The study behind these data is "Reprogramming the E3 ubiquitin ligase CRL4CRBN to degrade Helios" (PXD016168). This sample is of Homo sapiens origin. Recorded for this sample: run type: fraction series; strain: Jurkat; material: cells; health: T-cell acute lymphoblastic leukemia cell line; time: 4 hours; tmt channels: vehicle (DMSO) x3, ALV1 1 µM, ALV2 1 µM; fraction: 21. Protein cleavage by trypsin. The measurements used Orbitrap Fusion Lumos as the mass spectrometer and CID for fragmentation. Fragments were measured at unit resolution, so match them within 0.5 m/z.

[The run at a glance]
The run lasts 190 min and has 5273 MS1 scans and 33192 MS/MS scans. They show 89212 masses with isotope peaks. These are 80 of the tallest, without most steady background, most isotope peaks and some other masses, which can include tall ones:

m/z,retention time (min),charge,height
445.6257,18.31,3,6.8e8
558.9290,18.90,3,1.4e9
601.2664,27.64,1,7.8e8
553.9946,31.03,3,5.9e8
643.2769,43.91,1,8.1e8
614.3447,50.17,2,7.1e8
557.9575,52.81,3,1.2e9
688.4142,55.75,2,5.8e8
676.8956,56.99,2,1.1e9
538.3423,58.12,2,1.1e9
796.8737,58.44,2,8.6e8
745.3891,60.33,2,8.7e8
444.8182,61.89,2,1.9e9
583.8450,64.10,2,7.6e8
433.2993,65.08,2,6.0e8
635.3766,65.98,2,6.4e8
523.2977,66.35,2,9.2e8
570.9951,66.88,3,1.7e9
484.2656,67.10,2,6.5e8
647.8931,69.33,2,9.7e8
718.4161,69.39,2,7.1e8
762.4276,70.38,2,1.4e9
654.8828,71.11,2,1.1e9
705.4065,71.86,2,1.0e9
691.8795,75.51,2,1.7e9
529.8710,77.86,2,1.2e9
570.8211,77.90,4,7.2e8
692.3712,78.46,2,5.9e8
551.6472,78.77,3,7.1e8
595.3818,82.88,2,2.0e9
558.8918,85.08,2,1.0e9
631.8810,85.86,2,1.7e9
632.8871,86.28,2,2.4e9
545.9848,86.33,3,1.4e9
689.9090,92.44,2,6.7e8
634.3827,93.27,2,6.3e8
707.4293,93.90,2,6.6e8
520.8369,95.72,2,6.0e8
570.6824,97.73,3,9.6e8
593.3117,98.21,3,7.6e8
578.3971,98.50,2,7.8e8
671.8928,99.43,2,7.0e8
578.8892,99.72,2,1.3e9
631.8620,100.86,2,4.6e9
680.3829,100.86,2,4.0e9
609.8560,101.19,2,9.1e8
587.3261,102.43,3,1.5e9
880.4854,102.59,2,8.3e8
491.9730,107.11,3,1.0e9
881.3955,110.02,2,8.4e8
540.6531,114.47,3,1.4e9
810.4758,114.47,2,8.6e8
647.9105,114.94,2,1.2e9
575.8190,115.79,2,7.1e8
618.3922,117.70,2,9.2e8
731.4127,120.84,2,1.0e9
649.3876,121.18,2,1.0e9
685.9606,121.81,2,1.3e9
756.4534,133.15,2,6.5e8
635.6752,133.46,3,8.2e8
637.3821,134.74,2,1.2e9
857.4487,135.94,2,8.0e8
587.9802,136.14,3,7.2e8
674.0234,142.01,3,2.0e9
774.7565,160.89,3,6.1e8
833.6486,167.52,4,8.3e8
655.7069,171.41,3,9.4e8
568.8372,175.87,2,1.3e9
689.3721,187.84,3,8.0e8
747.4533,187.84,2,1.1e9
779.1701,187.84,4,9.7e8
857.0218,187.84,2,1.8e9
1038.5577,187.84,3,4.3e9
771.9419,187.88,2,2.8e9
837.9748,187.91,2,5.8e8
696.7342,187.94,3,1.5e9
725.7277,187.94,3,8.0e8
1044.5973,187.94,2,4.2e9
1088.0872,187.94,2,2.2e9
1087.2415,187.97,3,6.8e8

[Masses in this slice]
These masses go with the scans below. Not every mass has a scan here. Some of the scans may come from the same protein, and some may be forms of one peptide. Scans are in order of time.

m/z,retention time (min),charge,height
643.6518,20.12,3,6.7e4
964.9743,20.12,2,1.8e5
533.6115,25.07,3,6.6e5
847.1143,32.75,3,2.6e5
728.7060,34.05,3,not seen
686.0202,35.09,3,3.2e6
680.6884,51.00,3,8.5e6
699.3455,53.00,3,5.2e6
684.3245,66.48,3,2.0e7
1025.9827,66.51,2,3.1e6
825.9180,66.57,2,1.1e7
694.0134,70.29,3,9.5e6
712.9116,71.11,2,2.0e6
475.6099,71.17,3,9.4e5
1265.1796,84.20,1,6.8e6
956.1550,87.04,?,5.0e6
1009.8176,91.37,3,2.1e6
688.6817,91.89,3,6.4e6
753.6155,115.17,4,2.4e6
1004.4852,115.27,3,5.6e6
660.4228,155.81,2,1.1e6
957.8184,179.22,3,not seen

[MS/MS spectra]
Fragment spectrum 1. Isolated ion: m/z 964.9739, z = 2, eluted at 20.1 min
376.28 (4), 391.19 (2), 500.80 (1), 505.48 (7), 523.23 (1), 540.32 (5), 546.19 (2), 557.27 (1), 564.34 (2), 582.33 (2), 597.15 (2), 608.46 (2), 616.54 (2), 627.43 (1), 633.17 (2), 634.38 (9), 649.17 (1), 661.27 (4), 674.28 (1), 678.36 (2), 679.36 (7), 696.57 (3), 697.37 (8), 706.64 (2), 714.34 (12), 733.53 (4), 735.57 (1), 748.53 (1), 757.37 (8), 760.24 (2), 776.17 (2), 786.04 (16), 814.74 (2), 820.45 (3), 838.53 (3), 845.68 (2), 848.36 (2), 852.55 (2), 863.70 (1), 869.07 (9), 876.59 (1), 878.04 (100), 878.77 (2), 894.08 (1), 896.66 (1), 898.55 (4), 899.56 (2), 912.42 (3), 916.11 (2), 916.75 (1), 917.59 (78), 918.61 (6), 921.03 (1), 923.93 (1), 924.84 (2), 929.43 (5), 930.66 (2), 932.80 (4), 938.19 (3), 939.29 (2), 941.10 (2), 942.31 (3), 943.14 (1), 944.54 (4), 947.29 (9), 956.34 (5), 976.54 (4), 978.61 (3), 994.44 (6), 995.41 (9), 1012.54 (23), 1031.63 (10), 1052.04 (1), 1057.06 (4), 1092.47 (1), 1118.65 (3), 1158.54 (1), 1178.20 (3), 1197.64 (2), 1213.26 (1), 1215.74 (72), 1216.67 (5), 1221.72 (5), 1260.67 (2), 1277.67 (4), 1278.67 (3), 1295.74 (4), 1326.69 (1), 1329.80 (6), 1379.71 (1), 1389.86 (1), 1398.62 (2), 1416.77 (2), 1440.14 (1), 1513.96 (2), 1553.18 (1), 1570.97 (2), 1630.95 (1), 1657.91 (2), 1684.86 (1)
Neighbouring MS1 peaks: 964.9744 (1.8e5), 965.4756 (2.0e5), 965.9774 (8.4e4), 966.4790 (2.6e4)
Identified fragments: y1 376.28, y2 505.48, b7-H2O 582.33, y9++ 608.46, y3-H2O 616.54, y3 634.38, b8-NH3 697.37, b8 714.34, y4 733.53, y13++ 786.04, y15-H2O++ 869.07, y15++ 878.04, b10 898.55, y6 917.59, y6 M+1 918.61, b11-H2O 994.44, b11-NH3 995.41, b11 1012.54, y7 1031.63, y8 1118.65, y9-H2O 1197.64, y9 1215.74, y9 M+1 1216.67, b14-H2O 1277.67, b14 1295.74, y10 1329.80, y11 1416.77, y12 1513.96
Rank 1: SSPSGPSNPSNPSVEEK[+229.1629] (99%)

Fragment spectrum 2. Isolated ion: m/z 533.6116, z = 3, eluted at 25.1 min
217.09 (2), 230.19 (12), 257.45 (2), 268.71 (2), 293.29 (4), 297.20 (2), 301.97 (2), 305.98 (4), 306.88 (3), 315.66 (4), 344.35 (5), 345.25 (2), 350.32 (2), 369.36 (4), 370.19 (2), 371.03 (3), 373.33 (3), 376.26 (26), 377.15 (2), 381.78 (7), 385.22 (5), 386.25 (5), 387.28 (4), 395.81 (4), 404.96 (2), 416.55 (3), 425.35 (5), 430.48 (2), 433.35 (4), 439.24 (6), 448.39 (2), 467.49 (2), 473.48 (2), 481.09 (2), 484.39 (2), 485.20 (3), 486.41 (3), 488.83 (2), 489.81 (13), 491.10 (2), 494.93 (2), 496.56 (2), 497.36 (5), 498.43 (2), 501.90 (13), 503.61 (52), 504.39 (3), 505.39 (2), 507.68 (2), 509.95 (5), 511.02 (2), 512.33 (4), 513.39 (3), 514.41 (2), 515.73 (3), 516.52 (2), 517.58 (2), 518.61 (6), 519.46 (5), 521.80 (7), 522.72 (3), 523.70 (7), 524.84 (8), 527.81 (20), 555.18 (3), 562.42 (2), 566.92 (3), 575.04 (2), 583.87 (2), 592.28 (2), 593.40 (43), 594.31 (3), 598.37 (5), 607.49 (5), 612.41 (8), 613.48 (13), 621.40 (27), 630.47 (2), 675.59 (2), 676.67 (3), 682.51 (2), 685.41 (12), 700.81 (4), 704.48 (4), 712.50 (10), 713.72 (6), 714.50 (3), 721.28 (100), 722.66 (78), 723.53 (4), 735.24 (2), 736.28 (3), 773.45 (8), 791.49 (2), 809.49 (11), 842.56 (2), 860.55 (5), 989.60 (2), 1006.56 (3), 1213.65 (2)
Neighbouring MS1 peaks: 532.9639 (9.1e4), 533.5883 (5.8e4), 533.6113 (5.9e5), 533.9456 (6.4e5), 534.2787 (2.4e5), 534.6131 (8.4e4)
Identified fragments: y1 376.26, y1 M+1 377.15, b1 386.25, b4++ 395.81, b6++ 503.61, precursor-H2O+++ 527.81, y3 593.40, y3 M+1 594.31, y8++ 607.49, b3-NH3 613.48, y4 722.66, y4 M+1 723.53, y5 809.49, b6 1006.56
Rank 1: [+229.1629]-RPFC[+57.0215]SEGC[+57.0215]K[+229.1629] (99%)

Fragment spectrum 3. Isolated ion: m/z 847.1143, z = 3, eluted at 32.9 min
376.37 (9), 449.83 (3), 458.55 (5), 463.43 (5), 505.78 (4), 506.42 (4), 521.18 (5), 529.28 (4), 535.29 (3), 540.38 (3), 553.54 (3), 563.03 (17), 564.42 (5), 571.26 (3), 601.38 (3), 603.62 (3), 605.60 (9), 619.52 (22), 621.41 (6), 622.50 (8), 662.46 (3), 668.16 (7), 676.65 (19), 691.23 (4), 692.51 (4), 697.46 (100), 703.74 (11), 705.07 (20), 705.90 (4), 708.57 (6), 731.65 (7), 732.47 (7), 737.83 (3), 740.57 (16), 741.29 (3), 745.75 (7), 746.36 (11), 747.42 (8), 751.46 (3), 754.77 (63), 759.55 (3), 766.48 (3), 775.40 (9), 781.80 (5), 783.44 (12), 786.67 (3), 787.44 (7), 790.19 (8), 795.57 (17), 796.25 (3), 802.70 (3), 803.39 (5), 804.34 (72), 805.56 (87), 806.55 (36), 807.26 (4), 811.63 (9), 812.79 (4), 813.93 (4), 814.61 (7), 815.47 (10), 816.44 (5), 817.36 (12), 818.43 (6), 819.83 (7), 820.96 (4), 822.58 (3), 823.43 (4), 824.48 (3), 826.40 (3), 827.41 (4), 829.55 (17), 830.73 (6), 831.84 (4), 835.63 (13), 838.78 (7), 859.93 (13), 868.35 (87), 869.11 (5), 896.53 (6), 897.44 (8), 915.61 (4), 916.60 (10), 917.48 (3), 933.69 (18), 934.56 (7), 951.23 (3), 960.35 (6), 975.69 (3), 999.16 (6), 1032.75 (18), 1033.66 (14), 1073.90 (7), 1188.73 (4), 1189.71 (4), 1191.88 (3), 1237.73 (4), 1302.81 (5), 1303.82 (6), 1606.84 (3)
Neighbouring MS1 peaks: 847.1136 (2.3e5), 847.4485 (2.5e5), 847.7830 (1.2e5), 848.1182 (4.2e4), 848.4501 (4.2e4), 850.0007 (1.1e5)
Identified fragments: y1 376.37, y2 463.43, b8++ 563.03, y3 564.42, b3 601.38, b9++ 619.52, y4 621.41, b10++ 676.65, b11++ 705.07, b12++ 754.77, b5 759.55, b13++ 804.34, y6 805.56, y6 M+1 806.55, y14++ 822.58, b14++ 868.35, b6 896.53, y7-H2O 915.61, b15++ or y7-NH3 916.60, y7 933.69, y7 M+1 934.56, y8 1032.75, y8 M+1 1033.66, y10 1188.73, b9 1237.73, y11 1302.81, b13 1606.84
Rank 1: [+229.1629]-EQNTGHNNINGVVQPSGTSK[+229.1629] (99%)

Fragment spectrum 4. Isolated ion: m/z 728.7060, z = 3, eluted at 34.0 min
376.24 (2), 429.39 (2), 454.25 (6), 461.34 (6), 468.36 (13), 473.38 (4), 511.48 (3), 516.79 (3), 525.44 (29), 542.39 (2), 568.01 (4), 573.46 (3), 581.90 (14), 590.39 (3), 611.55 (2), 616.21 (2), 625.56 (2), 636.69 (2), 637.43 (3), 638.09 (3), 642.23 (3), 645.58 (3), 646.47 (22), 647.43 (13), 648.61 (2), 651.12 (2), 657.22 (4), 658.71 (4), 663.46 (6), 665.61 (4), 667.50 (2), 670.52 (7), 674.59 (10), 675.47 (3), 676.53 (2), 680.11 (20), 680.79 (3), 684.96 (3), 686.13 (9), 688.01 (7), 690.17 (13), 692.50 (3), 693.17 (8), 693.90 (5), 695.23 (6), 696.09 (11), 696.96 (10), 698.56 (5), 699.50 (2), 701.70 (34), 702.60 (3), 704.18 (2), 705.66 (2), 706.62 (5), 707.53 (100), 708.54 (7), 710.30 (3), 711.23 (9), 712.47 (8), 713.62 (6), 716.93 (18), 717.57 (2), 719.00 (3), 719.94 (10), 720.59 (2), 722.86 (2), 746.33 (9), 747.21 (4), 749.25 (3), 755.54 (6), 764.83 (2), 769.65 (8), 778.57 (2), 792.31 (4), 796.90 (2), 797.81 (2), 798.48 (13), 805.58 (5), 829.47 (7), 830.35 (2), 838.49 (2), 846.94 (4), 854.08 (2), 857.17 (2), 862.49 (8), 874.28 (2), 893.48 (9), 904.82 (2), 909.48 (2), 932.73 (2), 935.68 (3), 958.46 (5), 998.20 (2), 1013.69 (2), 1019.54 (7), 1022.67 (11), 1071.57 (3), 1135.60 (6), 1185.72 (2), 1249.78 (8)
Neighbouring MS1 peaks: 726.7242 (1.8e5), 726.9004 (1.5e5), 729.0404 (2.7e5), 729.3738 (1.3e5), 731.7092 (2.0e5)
Identified fragments: b2 429.39, y4 461.34, b6++ 468.36, b3-NH3 or b7++ 525.44, b3 542.39, b8++ 581.90, y5 590.39, b9++ 646.47, b4 670.52, b16+++ 680.11, b10-H2O++ 711.23, b10++ 719.94, y7 746.33, y7 M+1 747.21, b11++ 769.65, b5 798.48, y8 893.48, b6 935.68, y9 1022.67, y10 1135.60, y11 1249.78
Rank 1: [+229.1629]-AQLQQHNLEM[+15.9949]VGEGTRQ (99%)

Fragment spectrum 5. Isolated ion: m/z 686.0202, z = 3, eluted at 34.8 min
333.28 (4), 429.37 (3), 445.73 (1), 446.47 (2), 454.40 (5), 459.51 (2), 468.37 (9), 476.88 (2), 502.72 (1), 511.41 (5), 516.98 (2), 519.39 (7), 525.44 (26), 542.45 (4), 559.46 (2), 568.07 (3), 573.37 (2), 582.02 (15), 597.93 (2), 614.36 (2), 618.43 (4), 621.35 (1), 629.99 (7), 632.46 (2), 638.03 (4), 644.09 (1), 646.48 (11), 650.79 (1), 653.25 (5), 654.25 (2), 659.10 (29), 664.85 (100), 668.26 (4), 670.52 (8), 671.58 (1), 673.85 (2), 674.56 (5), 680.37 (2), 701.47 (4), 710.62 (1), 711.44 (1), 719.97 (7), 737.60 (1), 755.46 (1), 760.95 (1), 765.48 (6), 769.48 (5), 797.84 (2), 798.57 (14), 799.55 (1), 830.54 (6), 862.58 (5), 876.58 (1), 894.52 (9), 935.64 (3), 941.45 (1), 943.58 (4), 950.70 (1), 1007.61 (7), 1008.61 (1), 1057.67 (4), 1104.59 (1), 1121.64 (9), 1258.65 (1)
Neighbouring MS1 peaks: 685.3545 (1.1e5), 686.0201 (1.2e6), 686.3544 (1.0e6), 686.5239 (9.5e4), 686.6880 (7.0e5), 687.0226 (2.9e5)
Relative to scan 4, the neutral mass is about 128.06 Da lighter. The peaks in common include that scan's b4, b5, b6, b6++, b8++, b9++, b10++ and b11++. Moved by the same mass: that scan's y4 to 333.28 (y3 here), y7 to 618.43 (y6 here), y8 to 765.48 (y7 here), y9 to 894.52 (y8 here), y10 to 1007.61 (y9 here).
Identified fragments: y3 333.28, b2 429.37, b6++ 468.37, y5 519.39, b3-NH3 or b7++ 525.44, b3 542.45, b8++ 582.02, y6 618.43, y11++ 629.99, b9++ 646.48, b4 670.52, b4 M+1 671.58, b10++ 719.97, y7 765.48, b11++ 769.48, b5 798.57, b5 M+1 799.55, b13++ 862.58, y8 894.52, b6 935.64, y9 1007.61, y9 M+1 1008.61, y10 1121.64, y11 1258.65
Rank 1: [+229.1629]-AQLQQHNLEM[+15.9949]VGEGTR (99%)

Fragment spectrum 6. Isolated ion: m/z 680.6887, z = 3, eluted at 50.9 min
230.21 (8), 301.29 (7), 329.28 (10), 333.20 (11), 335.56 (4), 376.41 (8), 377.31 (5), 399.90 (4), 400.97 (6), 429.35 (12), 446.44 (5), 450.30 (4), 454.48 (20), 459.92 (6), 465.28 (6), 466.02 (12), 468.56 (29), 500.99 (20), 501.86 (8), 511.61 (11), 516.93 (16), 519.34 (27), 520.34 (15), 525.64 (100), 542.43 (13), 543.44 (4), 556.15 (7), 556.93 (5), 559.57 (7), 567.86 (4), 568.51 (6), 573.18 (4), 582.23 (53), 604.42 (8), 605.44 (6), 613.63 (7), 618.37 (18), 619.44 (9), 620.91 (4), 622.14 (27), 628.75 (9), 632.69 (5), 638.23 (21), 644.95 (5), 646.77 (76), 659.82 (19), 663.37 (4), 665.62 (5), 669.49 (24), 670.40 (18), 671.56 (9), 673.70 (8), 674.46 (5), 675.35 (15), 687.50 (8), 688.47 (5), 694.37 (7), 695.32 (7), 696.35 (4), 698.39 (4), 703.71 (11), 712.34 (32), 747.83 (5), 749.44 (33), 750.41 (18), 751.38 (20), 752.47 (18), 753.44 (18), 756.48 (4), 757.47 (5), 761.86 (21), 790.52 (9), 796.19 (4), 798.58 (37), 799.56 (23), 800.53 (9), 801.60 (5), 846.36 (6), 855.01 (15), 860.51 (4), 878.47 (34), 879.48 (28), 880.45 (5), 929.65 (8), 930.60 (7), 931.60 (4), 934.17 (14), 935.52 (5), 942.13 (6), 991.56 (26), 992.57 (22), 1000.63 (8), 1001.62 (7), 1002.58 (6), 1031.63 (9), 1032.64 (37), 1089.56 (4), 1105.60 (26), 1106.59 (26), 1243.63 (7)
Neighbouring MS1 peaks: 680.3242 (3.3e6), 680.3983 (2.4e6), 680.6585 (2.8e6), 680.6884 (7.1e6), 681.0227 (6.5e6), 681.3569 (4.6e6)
Against scan 5, the neutral mass is about 15.99 Da lighter. Recurring here: that scan's b5, b6, b6++, b8++, b9++, y3, y5 and y6. Shifted by that mass, divided by the ion's charge: scan 5's b10++ to 712.34, y7 to 749.44, y8 to 878.47, y9 to 991.56, y10 to 1105.60.
Identified fragments: b1 301.29, y3 333.20, b2 429.35, b6++ 468.56, y5 519.34, b7++ 525.64, b3 542.43, b3 M+1 543.44, b8++ 582.23, y6 618.37, y6 M+1 619.44, y11++ 622.14, b9++ 646.77, b10++ 712.34, y7 749.44, y7 M+1 750.41, b5 798.58, b5 M+1 799.56, y8-H2O 860.51, y8 878.47, b6 935.52, y9 991.56, b7-H2O 1031.63, b7-NH3 1032.64, y10 1105.60
Rank 1: [+229.1629]-AQLQQHNLEMVGEGTR (99%)

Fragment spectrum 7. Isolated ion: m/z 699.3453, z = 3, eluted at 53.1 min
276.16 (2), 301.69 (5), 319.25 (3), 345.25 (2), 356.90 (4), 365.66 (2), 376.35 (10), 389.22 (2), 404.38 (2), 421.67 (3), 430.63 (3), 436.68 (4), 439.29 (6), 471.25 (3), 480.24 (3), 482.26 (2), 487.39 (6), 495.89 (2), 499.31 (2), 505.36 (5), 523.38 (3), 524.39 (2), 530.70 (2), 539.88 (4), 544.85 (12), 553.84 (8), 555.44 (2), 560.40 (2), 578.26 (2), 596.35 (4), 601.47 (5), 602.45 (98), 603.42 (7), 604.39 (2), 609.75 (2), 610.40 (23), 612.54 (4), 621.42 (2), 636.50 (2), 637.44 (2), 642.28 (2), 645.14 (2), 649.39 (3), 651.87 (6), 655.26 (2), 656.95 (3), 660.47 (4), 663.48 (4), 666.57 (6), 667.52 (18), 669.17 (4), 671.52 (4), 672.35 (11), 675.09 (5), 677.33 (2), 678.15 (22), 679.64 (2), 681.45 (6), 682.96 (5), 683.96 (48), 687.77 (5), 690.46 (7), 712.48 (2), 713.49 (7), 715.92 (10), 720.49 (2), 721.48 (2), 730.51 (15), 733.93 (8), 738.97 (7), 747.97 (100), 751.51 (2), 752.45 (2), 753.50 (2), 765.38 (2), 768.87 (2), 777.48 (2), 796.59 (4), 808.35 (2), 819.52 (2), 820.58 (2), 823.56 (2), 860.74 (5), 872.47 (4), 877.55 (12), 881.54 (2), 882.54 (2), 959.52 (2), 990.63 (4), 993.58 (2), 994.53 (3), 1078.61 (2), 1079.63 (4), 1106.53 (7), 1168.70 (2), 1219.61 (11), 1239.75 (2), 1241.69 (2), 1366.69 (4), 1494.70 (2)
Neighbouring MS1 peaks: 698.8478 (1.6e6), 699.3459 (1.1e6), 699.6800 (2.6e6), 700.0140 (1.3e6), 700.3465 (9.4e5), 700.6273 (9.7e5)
Identified fragments: b1 345.25, y1 376.35, y5++ 439.29, b6++ 480.24, b2 482.26, y6++ 495.89, y2 505.36, b7-H2O++ 544.85, b7++ 553.84, y3 602.45, y3 M+1 603.42, b8++ 610.40, b9++ 683.96, y4-H2O 712.48, y4-NH3 713.49, y4 730.51, b10++ 747.97, b11++ 796.59, b5 872.47, y5 877.55, b6 959.52, y6 990.63, b7 1106.53, b8 1219.61, b9 1366.69, b10 1494.70
Rank 1: [+229.1629]-DHM[+15.9949]QDSFLM[+15.9949]QPEK[+229.1629] (99%)

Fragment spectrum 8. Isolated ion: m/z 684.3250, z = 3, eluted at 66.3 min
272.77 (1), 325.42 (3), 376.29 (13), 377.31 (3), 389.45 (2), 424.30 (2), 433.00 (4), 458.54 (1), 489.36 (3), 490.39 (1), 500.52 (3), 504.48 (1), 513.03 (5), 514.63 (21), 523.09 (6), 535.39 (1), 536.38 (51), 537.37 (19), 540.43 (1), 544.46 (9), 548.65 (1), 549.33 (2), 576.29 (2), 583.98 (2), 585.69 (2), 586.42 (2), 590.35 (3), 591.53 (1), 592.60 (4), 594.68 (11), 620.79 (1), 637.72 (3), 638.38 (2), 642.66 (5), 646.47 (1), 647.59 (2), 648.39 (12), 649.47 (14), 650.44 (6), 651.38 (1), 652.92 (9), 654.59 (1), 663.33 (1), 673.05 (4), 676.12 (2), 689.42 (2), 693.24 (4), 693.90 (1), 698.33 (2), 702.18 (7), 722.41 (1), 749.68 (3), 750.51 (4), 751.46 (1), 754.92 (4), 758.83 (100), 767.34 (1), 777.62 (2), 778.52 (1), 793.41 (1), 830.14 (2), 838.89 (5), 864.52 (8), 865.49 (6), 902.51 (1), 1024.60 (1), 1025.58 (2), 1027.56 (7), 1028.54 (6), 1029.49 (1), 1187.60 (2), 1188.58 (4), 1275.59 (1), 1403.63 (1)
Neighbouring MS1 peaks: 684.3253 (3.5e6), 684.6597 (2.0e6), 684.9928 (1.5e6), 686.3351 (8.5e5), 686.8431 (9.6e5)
Identified fragments: y3++ 325.42, y1 376.29, y1 M+1 377.31, b2 489.36, b2 M+1 490.39, y6++ 513.03, b6++ 514.63, y2 536.38, y2 M+1 537.37, b3 590.35, b3 M+1 591.53, y7++ or b7++ 594.68, y3 649.47, y3 M+1 650.44, b4 750.51, b4 M+1 751.46, b10++ 758.83, y4 777.62, y4 M+1 778.52, y5 864.52, y6 1024.60, b6 1027.56
Rank 1: [+229.1629]-C[+57.0215]VTC[+57.0215]NYC[+57.0215]SQLC[+57.0215]K[+229.1629] (99%)

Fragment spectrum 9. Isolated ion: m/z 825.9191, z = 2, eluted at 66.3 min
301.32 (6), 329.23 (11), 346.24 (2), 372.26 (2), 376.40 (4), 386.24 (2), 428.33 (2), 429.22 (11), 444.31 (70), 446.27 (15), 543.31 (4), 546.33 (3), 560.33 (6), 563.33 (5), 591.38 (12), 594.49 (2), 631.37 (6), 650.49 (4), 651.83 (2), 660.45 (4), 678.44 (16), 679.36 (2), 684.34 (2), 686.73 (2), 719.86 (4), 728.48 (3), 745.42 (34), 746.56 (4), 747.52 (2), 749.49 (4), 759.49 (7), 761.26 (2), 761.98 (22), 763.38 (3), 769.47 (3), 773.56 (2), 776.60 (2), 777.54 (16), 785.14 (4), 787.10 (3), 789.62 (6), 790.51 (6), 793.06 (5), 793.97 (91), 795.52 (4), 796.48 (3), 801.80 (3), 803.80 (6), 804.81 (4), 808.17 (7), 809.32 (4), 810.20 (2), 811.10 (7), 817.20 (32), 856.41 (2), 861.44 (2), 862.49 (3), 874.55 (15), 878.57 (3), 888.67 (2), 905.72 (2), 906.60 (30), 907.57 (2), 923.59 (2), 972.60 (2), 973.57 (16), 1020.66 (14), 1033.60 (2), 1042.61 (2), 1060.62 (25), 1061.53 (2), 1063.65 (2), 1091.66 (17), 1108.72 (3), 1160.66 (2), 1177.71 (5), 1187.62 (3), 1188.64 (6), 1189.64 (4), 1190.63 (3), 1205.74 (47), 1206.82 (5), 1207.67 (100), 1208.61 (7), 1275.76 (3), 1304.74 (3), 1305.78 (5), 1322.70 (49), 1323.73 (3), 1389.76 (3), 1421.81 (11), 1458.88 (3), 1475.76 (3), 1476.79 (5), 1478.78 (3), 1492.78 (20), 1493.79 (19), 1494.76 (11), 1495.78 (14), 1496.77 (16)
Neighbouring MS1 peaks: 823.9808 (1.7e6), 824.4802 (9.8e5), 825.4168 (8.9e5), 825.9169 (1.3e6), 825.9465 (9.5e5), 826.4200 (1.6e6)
Identified fragments: a1 301.32, b1 329.23, y4-H2O 428.33, b2 444.31, y4 446.27, y5-NH3 543.31, y5 560.33, b3 591.38, y6 631.37, a4 650.49, b4-H2O 660.45, b4 678.44, b4 M+1 679.36, y7-NH3 728.48, y7 745.42, y7 M+1 746.56, a5 749.49, b5-H2O 759.49, b5 777.54, precursor-H2O++ 817.20, y8-H2O 856.41, y8 874.55, a6 878.57, b6 906.60, b6 M+1 907.57, y9 973.57, b7 1020.66, y10-H2O 1042.61, y10 1060.62, y10 M+1 1061.53, a8 1063.65, b8 1091.66, a9 1177.71, b9-H2O 1187.62, b9-NH3 1188.64, b9 1205.74, b9 M+1 1206.82, y11 1207.67, y11 M+1 1208.61, y12-H2O 1304.74, y12 1322.70, y12 M+1 1323.73, b11 1389.76, b12-H2O 1458.88, b12 1476.79
Rank 1: [+229.1629]-VDFSVENANPSSR (99%)

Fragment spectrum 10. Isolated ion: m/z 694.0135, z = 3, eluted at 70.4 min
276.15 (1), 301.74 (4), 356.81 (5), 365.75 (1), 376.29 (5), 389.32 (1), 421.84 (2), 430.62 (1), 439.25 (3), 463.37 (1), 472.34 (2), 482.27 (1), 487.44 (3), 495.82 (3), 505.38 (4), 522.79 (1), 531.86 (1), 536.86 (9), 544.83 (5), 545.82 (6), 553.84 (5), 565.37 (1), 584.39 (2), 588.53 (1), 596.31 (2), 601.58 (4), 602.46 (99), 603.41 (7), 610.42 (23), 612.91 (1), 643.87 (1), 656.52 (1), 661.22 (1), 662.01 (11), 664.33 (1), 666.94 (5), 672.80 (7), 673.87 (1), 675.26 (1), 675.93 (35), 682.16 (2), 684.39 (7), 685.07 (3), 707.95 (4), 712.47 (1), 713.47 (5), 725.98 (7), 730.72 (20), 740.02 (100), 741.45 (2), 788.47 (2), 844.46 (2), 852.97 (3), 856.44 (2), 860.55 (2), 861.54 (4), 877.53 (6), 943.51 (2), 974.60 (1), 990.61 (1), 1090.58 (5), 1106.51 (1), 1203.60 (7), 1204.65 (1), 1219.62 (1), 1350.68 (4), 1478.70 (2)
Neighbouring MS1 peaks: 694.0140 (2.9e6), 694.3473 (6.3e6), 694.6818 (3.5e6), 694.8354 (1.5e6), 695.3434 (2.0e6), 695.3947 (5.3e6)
Compared with scan 7, the neutral mass is about 16.00 Da lighter. The peaks in common include scan 7's y1, y2, y3, y5, y5++, y6 and y6++. Moved by the same mass, divided by the ion's charge: that scan's b6 to 943.51, b7 to 1090.58, b7++ to 545.82, b8 to 1203.60, b9 to 1350.68.
Identified fragments: y3++ 301.74, y1 376.29, y5++ 439.25, y6++ 495.82, y2 505.38, b7-H2O++ 536.86, b7++ 545.82, y3 602.46, y3 M+1 603.41, b9-H2O++ 666.94, b9++ 675.93, b10-H2O++ or y4 730.72, b10++ 740.02, b12++ 852.97, y5-NH3 860.55, y5 877.53, b6 943.51, y6 990.61, b7 1090.58, b8 1203.60, b8 M+1 1204.65, b9 1350.68, b10 1478.70
Rank 1: [+229.1629]-DHMQDSFLM[+15.9949]QPEK[+229.1629] (99%)

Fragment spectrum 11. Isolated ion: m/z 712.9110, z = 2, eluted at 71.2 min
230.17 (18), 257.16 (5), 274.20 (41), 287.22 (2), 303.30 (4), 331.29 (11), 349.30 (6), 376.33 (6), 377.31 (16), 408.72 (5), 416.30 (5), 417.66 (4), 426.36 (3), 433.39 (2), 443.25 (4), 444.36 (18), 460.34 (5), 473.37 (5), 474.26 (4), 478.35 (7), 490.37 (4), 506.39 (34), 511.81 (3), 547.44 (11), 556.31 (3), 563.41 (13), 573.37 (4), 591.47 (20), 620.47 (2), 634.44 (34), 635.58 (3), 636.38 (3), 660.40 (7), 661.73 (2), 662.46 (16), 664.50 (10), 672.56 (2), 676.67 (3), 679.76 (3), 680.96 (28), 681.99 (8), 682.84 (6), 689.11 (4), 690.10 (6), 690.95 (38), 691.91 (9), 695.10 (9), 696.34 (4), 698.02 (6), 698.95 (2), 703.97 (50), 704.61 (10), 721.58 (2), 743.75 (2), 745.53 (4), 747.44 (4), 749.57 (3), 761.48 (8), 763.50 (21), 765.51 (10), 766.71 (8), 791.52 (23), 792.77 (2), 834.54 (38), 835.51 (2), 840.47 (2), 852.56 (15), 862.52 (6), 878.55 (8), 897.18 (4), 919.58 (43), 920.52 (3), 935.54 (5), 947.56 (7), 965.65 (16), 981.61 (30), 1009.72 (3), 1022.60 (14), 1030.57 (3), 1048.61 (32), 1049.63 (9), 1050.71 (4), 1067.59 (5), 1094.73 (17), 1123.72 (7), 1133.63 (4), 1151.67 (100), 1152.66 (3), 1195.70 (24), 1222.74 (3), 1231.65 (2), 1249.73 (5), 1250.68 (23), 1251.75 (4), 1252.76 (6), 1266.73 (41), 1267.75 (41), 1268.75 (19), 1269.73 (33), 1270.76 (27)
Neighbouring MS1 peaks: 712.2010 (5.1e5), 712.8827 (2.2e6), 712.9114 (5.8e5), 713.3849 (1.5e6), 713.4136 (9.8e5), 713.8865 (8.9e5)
Identified fragments: a1 303.30, b1 331.29, y1 376.33, a2 416.30, b2-H2O 426.36, b2 444.36, y2-NH3 473.37, y2 490.37, y3 547.44, a3 563.41, b3-H2O 573.37, b3 591.47, y4 634.44, y4 M+1 635.58, b4 662.46, precursor-H2O++ 703.97, y5-H2O 745.53, y5 763.50, b5 791.52, y6 834.54, y6 M+1 835.51, b6 878.55, b7 935.54, y7 981.61, b8 1049.63, b8 M+1 1050.71, y8 1094.73
Rank 1: [+229.1629]-TLFAESGNK[+229.1629] (99%)

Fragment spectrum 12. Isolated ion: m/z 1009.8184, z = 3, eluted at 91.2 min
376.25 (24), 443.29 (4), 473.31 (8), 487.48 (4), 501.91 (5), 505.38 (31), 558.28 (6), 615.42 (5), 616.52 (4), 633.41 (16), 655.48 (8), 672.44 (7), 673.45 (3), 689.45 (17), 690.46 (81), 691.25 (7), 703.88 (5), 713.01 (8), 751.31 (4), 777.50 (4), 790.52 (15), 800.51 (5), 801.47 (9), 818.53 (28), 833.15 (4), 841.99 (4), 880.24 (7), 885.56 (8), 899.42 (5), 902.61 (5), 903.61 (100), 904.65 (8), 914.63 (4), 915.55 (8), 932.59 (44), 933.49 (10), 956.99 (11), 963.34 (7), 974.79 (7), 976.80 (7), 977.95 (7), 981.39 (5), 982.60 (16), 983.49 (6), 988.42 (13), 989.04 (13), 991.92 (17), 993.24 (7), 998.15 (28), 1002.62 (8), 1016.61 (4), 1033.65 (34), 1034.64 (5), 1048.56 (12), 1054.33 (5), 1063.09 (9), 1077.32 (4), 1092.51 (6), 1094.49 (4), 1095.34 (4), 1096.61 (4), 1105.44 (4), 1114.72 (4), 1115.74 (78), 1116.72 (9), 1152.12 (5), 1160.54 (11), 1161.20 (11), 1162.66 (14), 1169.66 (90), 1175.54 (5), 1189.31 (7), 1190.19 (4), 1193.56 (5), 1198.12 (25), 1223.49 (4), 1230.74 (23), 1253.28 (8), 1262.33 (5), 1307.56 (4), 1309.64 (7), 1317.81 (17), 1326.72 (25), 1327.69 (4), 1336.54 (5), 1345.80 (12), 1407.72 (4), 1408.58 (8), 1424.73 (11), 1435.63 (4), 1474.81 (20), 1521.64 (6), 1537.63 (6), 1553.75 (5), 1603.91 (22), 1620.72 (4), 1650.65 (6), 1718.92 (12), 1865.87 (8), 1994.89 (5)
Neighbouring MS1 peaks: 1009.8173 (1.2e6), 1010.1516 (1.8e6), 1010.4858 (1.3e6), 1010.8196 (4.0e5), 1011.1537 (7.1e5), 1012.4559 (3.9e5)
Identified fragments: y1 376.25, b3 473.31, y2 505.38, y3-H2O 615.42, y3 633.41, y9++ 655.48, b5 689.45, y4 690.46, y10++ 713.01, y11++ 777.50, b6 790.52, y5-H2O 800.51, y5-NH3 801.47, y5 818.53, y12++ 841.99, b7-H2O 885.56, y13++ 899.42, b7 903.61, b7 M+1 904.65, y6-H2O 914.63, y6-NH3 915.55, y6 932.59, y14++ 956.99, b16-H2O++ 989.04, b16++ 998.15, b8 1002.62, y7-NH3 1016.61, y7 1033.65, y7 M+1 1034.64, b17++ 1048.56, y16++ 1063.09, b18-H2O++ 1096.61, b9 1115.74, b9 M+1 1116.72, b19-H2O++ 1160.54, y8 1162.66, b19++ 1169.66, b20++ 1198.12, b10 1230.74, b21++ 1262.33, y9 1309.64, b22-H2O++ or a11 1317.81, b22++ 1326.72, b11 1345.80, y10-NH3 1407.72, y10 1424.73, b12 1474.81, y11 1553.75, b13 1603.91, b14 1718.92, b15 1865.87, b16 1994.89
Rank 1: [+229.1629]-GSVSETIVIDDEEDM[+15.9949]ETNQGQEK[+229.1629] (99%)

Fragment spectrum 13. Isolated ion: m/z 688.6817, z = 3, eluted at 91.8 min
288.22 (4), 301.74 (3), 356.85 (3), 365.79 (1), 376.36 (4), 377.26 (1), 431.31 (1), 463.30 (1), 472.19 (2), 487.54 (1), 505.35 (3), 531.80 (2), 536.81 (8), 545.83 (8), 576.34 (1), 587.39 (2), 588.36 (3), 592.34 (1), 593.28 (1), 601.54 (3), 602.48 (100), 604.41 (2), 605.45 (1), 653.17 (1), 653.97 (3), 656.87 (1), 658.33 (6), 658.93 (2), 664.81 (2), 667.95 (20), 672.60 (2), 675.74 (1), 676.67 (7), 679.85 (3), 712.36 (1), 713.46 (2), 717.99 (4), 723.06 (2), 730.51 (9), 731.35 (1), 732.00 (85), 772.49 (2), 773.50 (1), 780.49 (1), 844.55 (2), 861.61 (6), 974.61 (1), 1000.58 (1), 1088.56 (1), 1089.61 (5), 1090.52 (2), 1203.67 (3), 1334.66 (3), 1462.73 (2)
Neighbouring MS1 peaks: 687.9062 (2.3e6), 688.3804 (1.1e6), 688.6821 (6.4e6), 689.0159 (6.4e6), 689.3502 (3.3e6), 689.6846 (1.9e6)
Compared with scan 10, the neutral mass is about 16.00 Da lighter. Recurring here: that scan's b7++, b8, y1, y2, y3 and y3++. Moved by the same mass, divided by the ion's charge: that scan's b9 to 1334.66, b9++ to 667.95, b10 to 1462.73, b10++ to 732.00, y5 to 861.61.
Identified fragments: y3++ 301.74, y1 376.36, y1 M+1 377.26, y2 505.35, b7-H2O++ 536.81, b7++ 545.83, y3 602.48, b9-H2O++ 658.93, b9++ 667.95, b10-H2O++ 723.06, y4 730.51, y4 M+1 731.35, b10++ 732.00, y5-NH3 844.55, y5 861.61, y6 974.61, b8 1203.67, b9 1334.66, b10 1462.73
Rank 1: [+229.1629]-DHMQDSFLMQPEK[+229.1629] (99%)

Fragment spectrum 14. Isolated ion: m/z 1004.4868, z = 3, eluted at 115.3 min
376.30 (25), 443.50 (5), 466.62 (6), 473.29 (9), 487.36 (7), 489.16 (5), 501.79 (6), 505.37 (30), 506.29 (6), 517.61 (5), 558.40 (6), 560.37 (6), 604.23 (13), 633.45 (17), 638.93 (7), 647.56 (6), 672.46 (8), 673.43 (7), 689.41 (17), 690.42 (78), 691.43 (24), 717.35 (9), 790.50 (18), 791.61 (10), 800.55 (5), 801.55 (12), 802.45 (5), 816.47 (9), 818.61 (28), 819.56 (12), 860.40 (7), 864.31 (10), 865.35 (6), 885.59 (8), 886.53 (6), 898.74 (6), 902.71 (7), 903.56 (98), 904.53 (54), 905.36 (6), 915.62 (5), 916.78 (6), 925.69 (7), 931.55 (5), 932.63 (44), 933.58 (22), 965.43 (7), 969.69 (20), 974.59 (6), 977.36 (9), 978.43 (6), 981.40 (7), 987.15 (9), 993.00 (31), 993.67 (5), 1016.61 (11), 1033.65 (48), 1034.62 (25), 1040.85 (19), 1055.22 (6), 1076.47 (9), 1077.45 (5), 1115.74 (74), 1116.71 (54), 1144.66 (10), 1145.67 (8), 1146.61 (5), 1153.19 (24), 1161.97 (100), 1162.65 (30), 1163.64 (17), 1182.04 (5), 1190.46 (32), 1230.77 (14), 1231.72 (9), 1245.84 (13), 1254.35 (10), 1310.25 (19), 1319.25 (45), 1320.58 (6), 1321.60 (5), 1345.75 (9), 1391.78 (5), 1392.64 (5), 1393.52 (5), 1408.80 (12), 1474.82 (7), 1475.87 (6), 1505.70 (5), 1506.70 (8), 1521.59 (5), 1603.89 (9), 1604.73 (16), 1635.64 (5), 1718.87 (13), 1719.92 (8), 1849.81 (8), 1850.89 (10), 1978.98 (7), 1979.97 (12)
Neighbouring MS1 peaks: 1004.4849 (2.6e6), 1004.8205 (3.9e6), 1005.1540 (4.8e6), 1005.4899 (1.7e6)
Relative to scan 12, the neutral mass is about 15.99 Da lighter. Recurring here: that scan's y1, y2, y3, y4, y5, y6, y7 and y8. Moved by the same mass, divided by the ion's charge: that scan's b15 to 1849.81, b16 to 1978.98, b17++ to 1040.85, b20++ to 1190.46, b21++ to 1254.35.
Identified fragments: y1 376.30, b3 473.29, y2-H2O 487.36, y2 505.37, y2 M+1 506.29, b4 560.37, y3 633.45, y9++ 647.56, y4-H2O 672.46, b5 689.41, y4 690.42, y4 M+1 691.43, b6 790.50, b6 M+1 791.61, y5-H2O 800.55, y5-NH3 801.55, y5 818.61, y5 M+1 819.56, b7-H2O 885.59, b7-H2O M+1 886.53, b7 903.56, b7 M+1 904.53, y6-NH3 915.62, b15++ 925.69, y6 932.63, y6 M+1 933.58, a8 974.59, y7-NH3 1016.61, y7 1033.65, y7 M+1 1034.62, b17++ 1040.85, y16++ 1055.22, b9 1115.74, b9 M+1 1116.71, y8-H2O 1144.66, y18++ or b19++ 1161.97, y8 1162.65, y8 M+1 1163.64, b20++ 1190.46, b10 1230.77, b10 M+1 1231.72, b21++ 1254.35, b11 1345.75, y10-NH3 1391.78, y10-NH3 M+1 1392.64, y10 1408.80, b12 1474.82, b12 M+1 1475.87, b13 1603.89, b14 1718.87, b14 M+1 1719.92, b15 1849.81, b15 M+1 1850.89, b16 1978.98
Rank 1: [+229.1629]-GSVSETIVIDDEEDMETNQGQEK[+229.1629] (99%)

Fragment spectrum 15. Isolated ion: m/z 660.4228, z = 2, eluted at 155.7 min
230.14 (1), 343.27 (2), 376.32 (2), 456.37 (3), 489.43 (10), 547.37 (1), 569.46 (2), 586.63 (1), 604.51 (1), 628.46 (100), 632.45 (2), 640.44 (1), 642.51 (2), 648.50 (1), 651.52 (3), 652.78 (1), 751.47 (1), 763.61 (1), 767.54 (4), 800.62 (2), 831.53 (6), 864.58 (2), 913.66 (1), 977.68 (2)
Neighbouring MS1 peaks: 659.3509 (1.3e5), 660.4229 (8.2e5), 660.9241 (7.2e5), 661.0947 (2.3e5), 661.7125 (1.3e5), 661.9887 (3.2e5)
Identified fragments: b1 343.27, y1 376.32, b2 456.37, y2 489.43, b3 569.46, precursor-H2O++ 651.52, b5 831.53
Rank 1: [+229.1629]-LILM[+15.9949]DLK[+229.1629] (99%)

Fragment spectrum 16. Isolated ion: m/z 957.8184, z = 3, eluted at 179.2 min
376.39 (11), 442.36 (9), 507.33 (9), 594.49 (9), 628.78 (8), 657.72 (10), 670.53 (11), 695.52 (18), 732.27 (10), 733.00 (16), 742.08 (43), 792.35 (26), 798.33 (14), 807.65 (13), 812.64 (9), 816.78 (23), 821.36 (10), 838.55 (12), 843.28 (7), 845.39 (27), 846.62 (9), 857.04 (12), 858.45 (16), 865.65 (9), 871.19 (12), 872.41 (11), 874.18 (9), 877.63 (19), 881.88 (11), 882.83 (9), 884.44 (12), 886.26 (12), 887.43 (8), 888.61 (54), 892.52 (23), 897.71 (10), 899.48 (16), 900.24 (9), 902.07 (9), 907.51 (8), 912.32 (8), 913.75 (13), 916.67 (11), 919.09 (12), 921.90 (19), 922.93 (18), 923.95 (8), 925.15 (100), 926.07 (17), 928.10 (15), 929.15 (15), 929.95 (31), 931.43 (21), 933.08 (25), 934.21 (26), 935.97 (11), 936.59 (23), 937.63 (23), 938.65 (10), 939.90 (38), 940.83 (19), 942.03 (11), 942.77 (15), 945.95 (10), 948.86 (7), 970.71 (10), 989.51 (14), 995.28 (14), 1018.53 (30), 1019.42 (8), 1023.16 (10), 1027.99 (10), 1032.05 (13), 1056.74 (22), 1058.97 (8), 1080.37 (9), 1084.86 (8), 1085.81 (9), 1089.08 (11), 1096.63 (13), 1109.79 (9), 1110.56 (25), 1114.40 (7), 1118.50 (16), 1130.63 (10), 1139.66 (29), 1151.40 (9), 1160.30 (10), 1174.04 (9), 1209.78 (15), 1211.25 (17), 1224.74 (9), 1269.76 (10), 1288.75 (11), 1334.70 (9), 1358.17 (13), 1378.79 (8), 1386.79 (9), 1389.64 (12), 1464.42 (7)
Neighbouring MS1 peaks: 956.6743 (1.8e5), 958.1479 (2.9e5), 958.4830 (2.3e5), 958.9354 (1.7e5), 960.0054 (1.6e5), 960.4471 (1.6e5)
Identified fragments: y5 507.33, y13++ or y7 695.52, b13++ 742.08, b14++ 792.35, y8 858.45, b16++ 877.63, b6 899.48, b7 970.71, y9 989.51, b19++ 1089.08, y10 1118.50, b20++ 1139.66, b11 1269.76, y12 1288.75, y13 1389.64
Rank 1: [+229.1629]-INIDLTAGGGQNVTGLEMYTSASSSR (90%)

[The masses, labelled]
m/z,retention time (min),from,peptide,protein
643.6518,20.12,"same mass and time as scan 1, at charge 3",SSPSGPSNPSNPSVEEK[+229.1629],BRI3BP
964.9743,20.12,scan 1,SSPSGPSNPSNPSVEEK[+229.1629],BRI3BP
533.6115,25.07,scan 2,[+229.1629]-RPFC[+57.0215]SEGC[+57.0215]K[+229.1629],ZMYM2
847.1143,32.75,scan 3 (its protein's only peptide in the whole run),[+229.1629]-EQNTGHNNINGVVQPSGTSK[+229.1629],EPC2 (rests on one peptide)
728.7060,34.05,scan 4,[+229.1629]-AQLQQHNLEM[+15.9949]VGEGTRQ,USF2
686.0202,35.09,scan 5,[+229.1629]-AQLQQHNLEM[+15.9949]VGEGTR,USF2
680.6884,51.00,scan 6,[+229.1629]-AQLQQHNLEMVGEGTR,USF2
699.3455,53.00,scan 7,[+229.1629]-DHM[+15.9949]QDSFLM[+15.9949]QPEK[+229.1629],ZMYM2
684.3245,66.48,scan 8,[+229.1629]-C[+57.0215]VTC[+57.0215]NYC[+57.0215]SQLC[+57.0215]K[+229.1629],ZMYM2
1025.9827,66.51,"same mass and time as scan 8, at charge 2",[+229.1629]-C[+57.0215]VTC[+57.0215]NYC[+57.0215]SQLC[+57.0215]K[+229.1629],ZMYM2
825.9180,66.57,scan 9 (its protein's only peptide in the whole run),[+229.1629]-VDFSVENANPSSR,SMCR8 (rests on one peptide)
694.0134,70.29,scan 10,[+229.1629]-DHMQDSFLM[+15.9949]QPEK[+229.1629],ZMYM2
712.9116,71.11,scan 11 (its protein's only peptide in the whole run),[+229.1629]-TLFAESGNK[+229.1629],AGK (rests on one peptide)
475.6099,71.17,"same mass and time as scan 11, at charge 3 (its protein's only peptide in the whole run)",[+229.1629]-TLFAESGNK[+229.1629],AGK (rests on one peptide)
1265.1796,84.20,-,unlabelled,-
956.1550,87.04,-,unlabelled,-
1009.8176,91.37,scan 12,[+229.1629]-GSVSETIVIDDEEDM[+15.9949]ETNQGQEK[+229.1629],ZMYM2
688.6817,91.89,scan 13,[+229.1629]-DHMQDSFLMQPEK[+229.1629],ZMYM2
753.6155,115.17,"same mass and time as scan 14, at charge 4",[+229.1629]-GSVSETIVIDDEEDMETNQGQEK[+229.1629],ZMYM2
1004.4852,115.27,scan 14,[+229.1629]-GSVSETIVIDDEEDMETNQGQEK[+229.1629],ZMYM2
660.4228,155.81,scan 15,[+229.1629]-LILM[+15.9949]DLK[+229.1629],MSTO1
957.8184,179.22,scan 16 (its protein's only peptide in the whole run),[+229.1629]-INIDLTAGGGQNVTGLEMYTSASSSR,UBOX5 (rests on one peptide)

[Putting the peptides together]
- Scans 2, 7, 8, 10, 12, 13 and 14: 4 peptides of Zinc finger MYM-type protein 2 (ZMYM2, Q9UBW7). These scans cover residues 111-133, 517-529, 701-709 and 724-735 of its 1377 residues.
- Scans 4, 5 and 6: 2 peptides of Upstream stimulatory factor 2 (USF2, Q15853). These scans cover residues 330-346 of its 346 residues.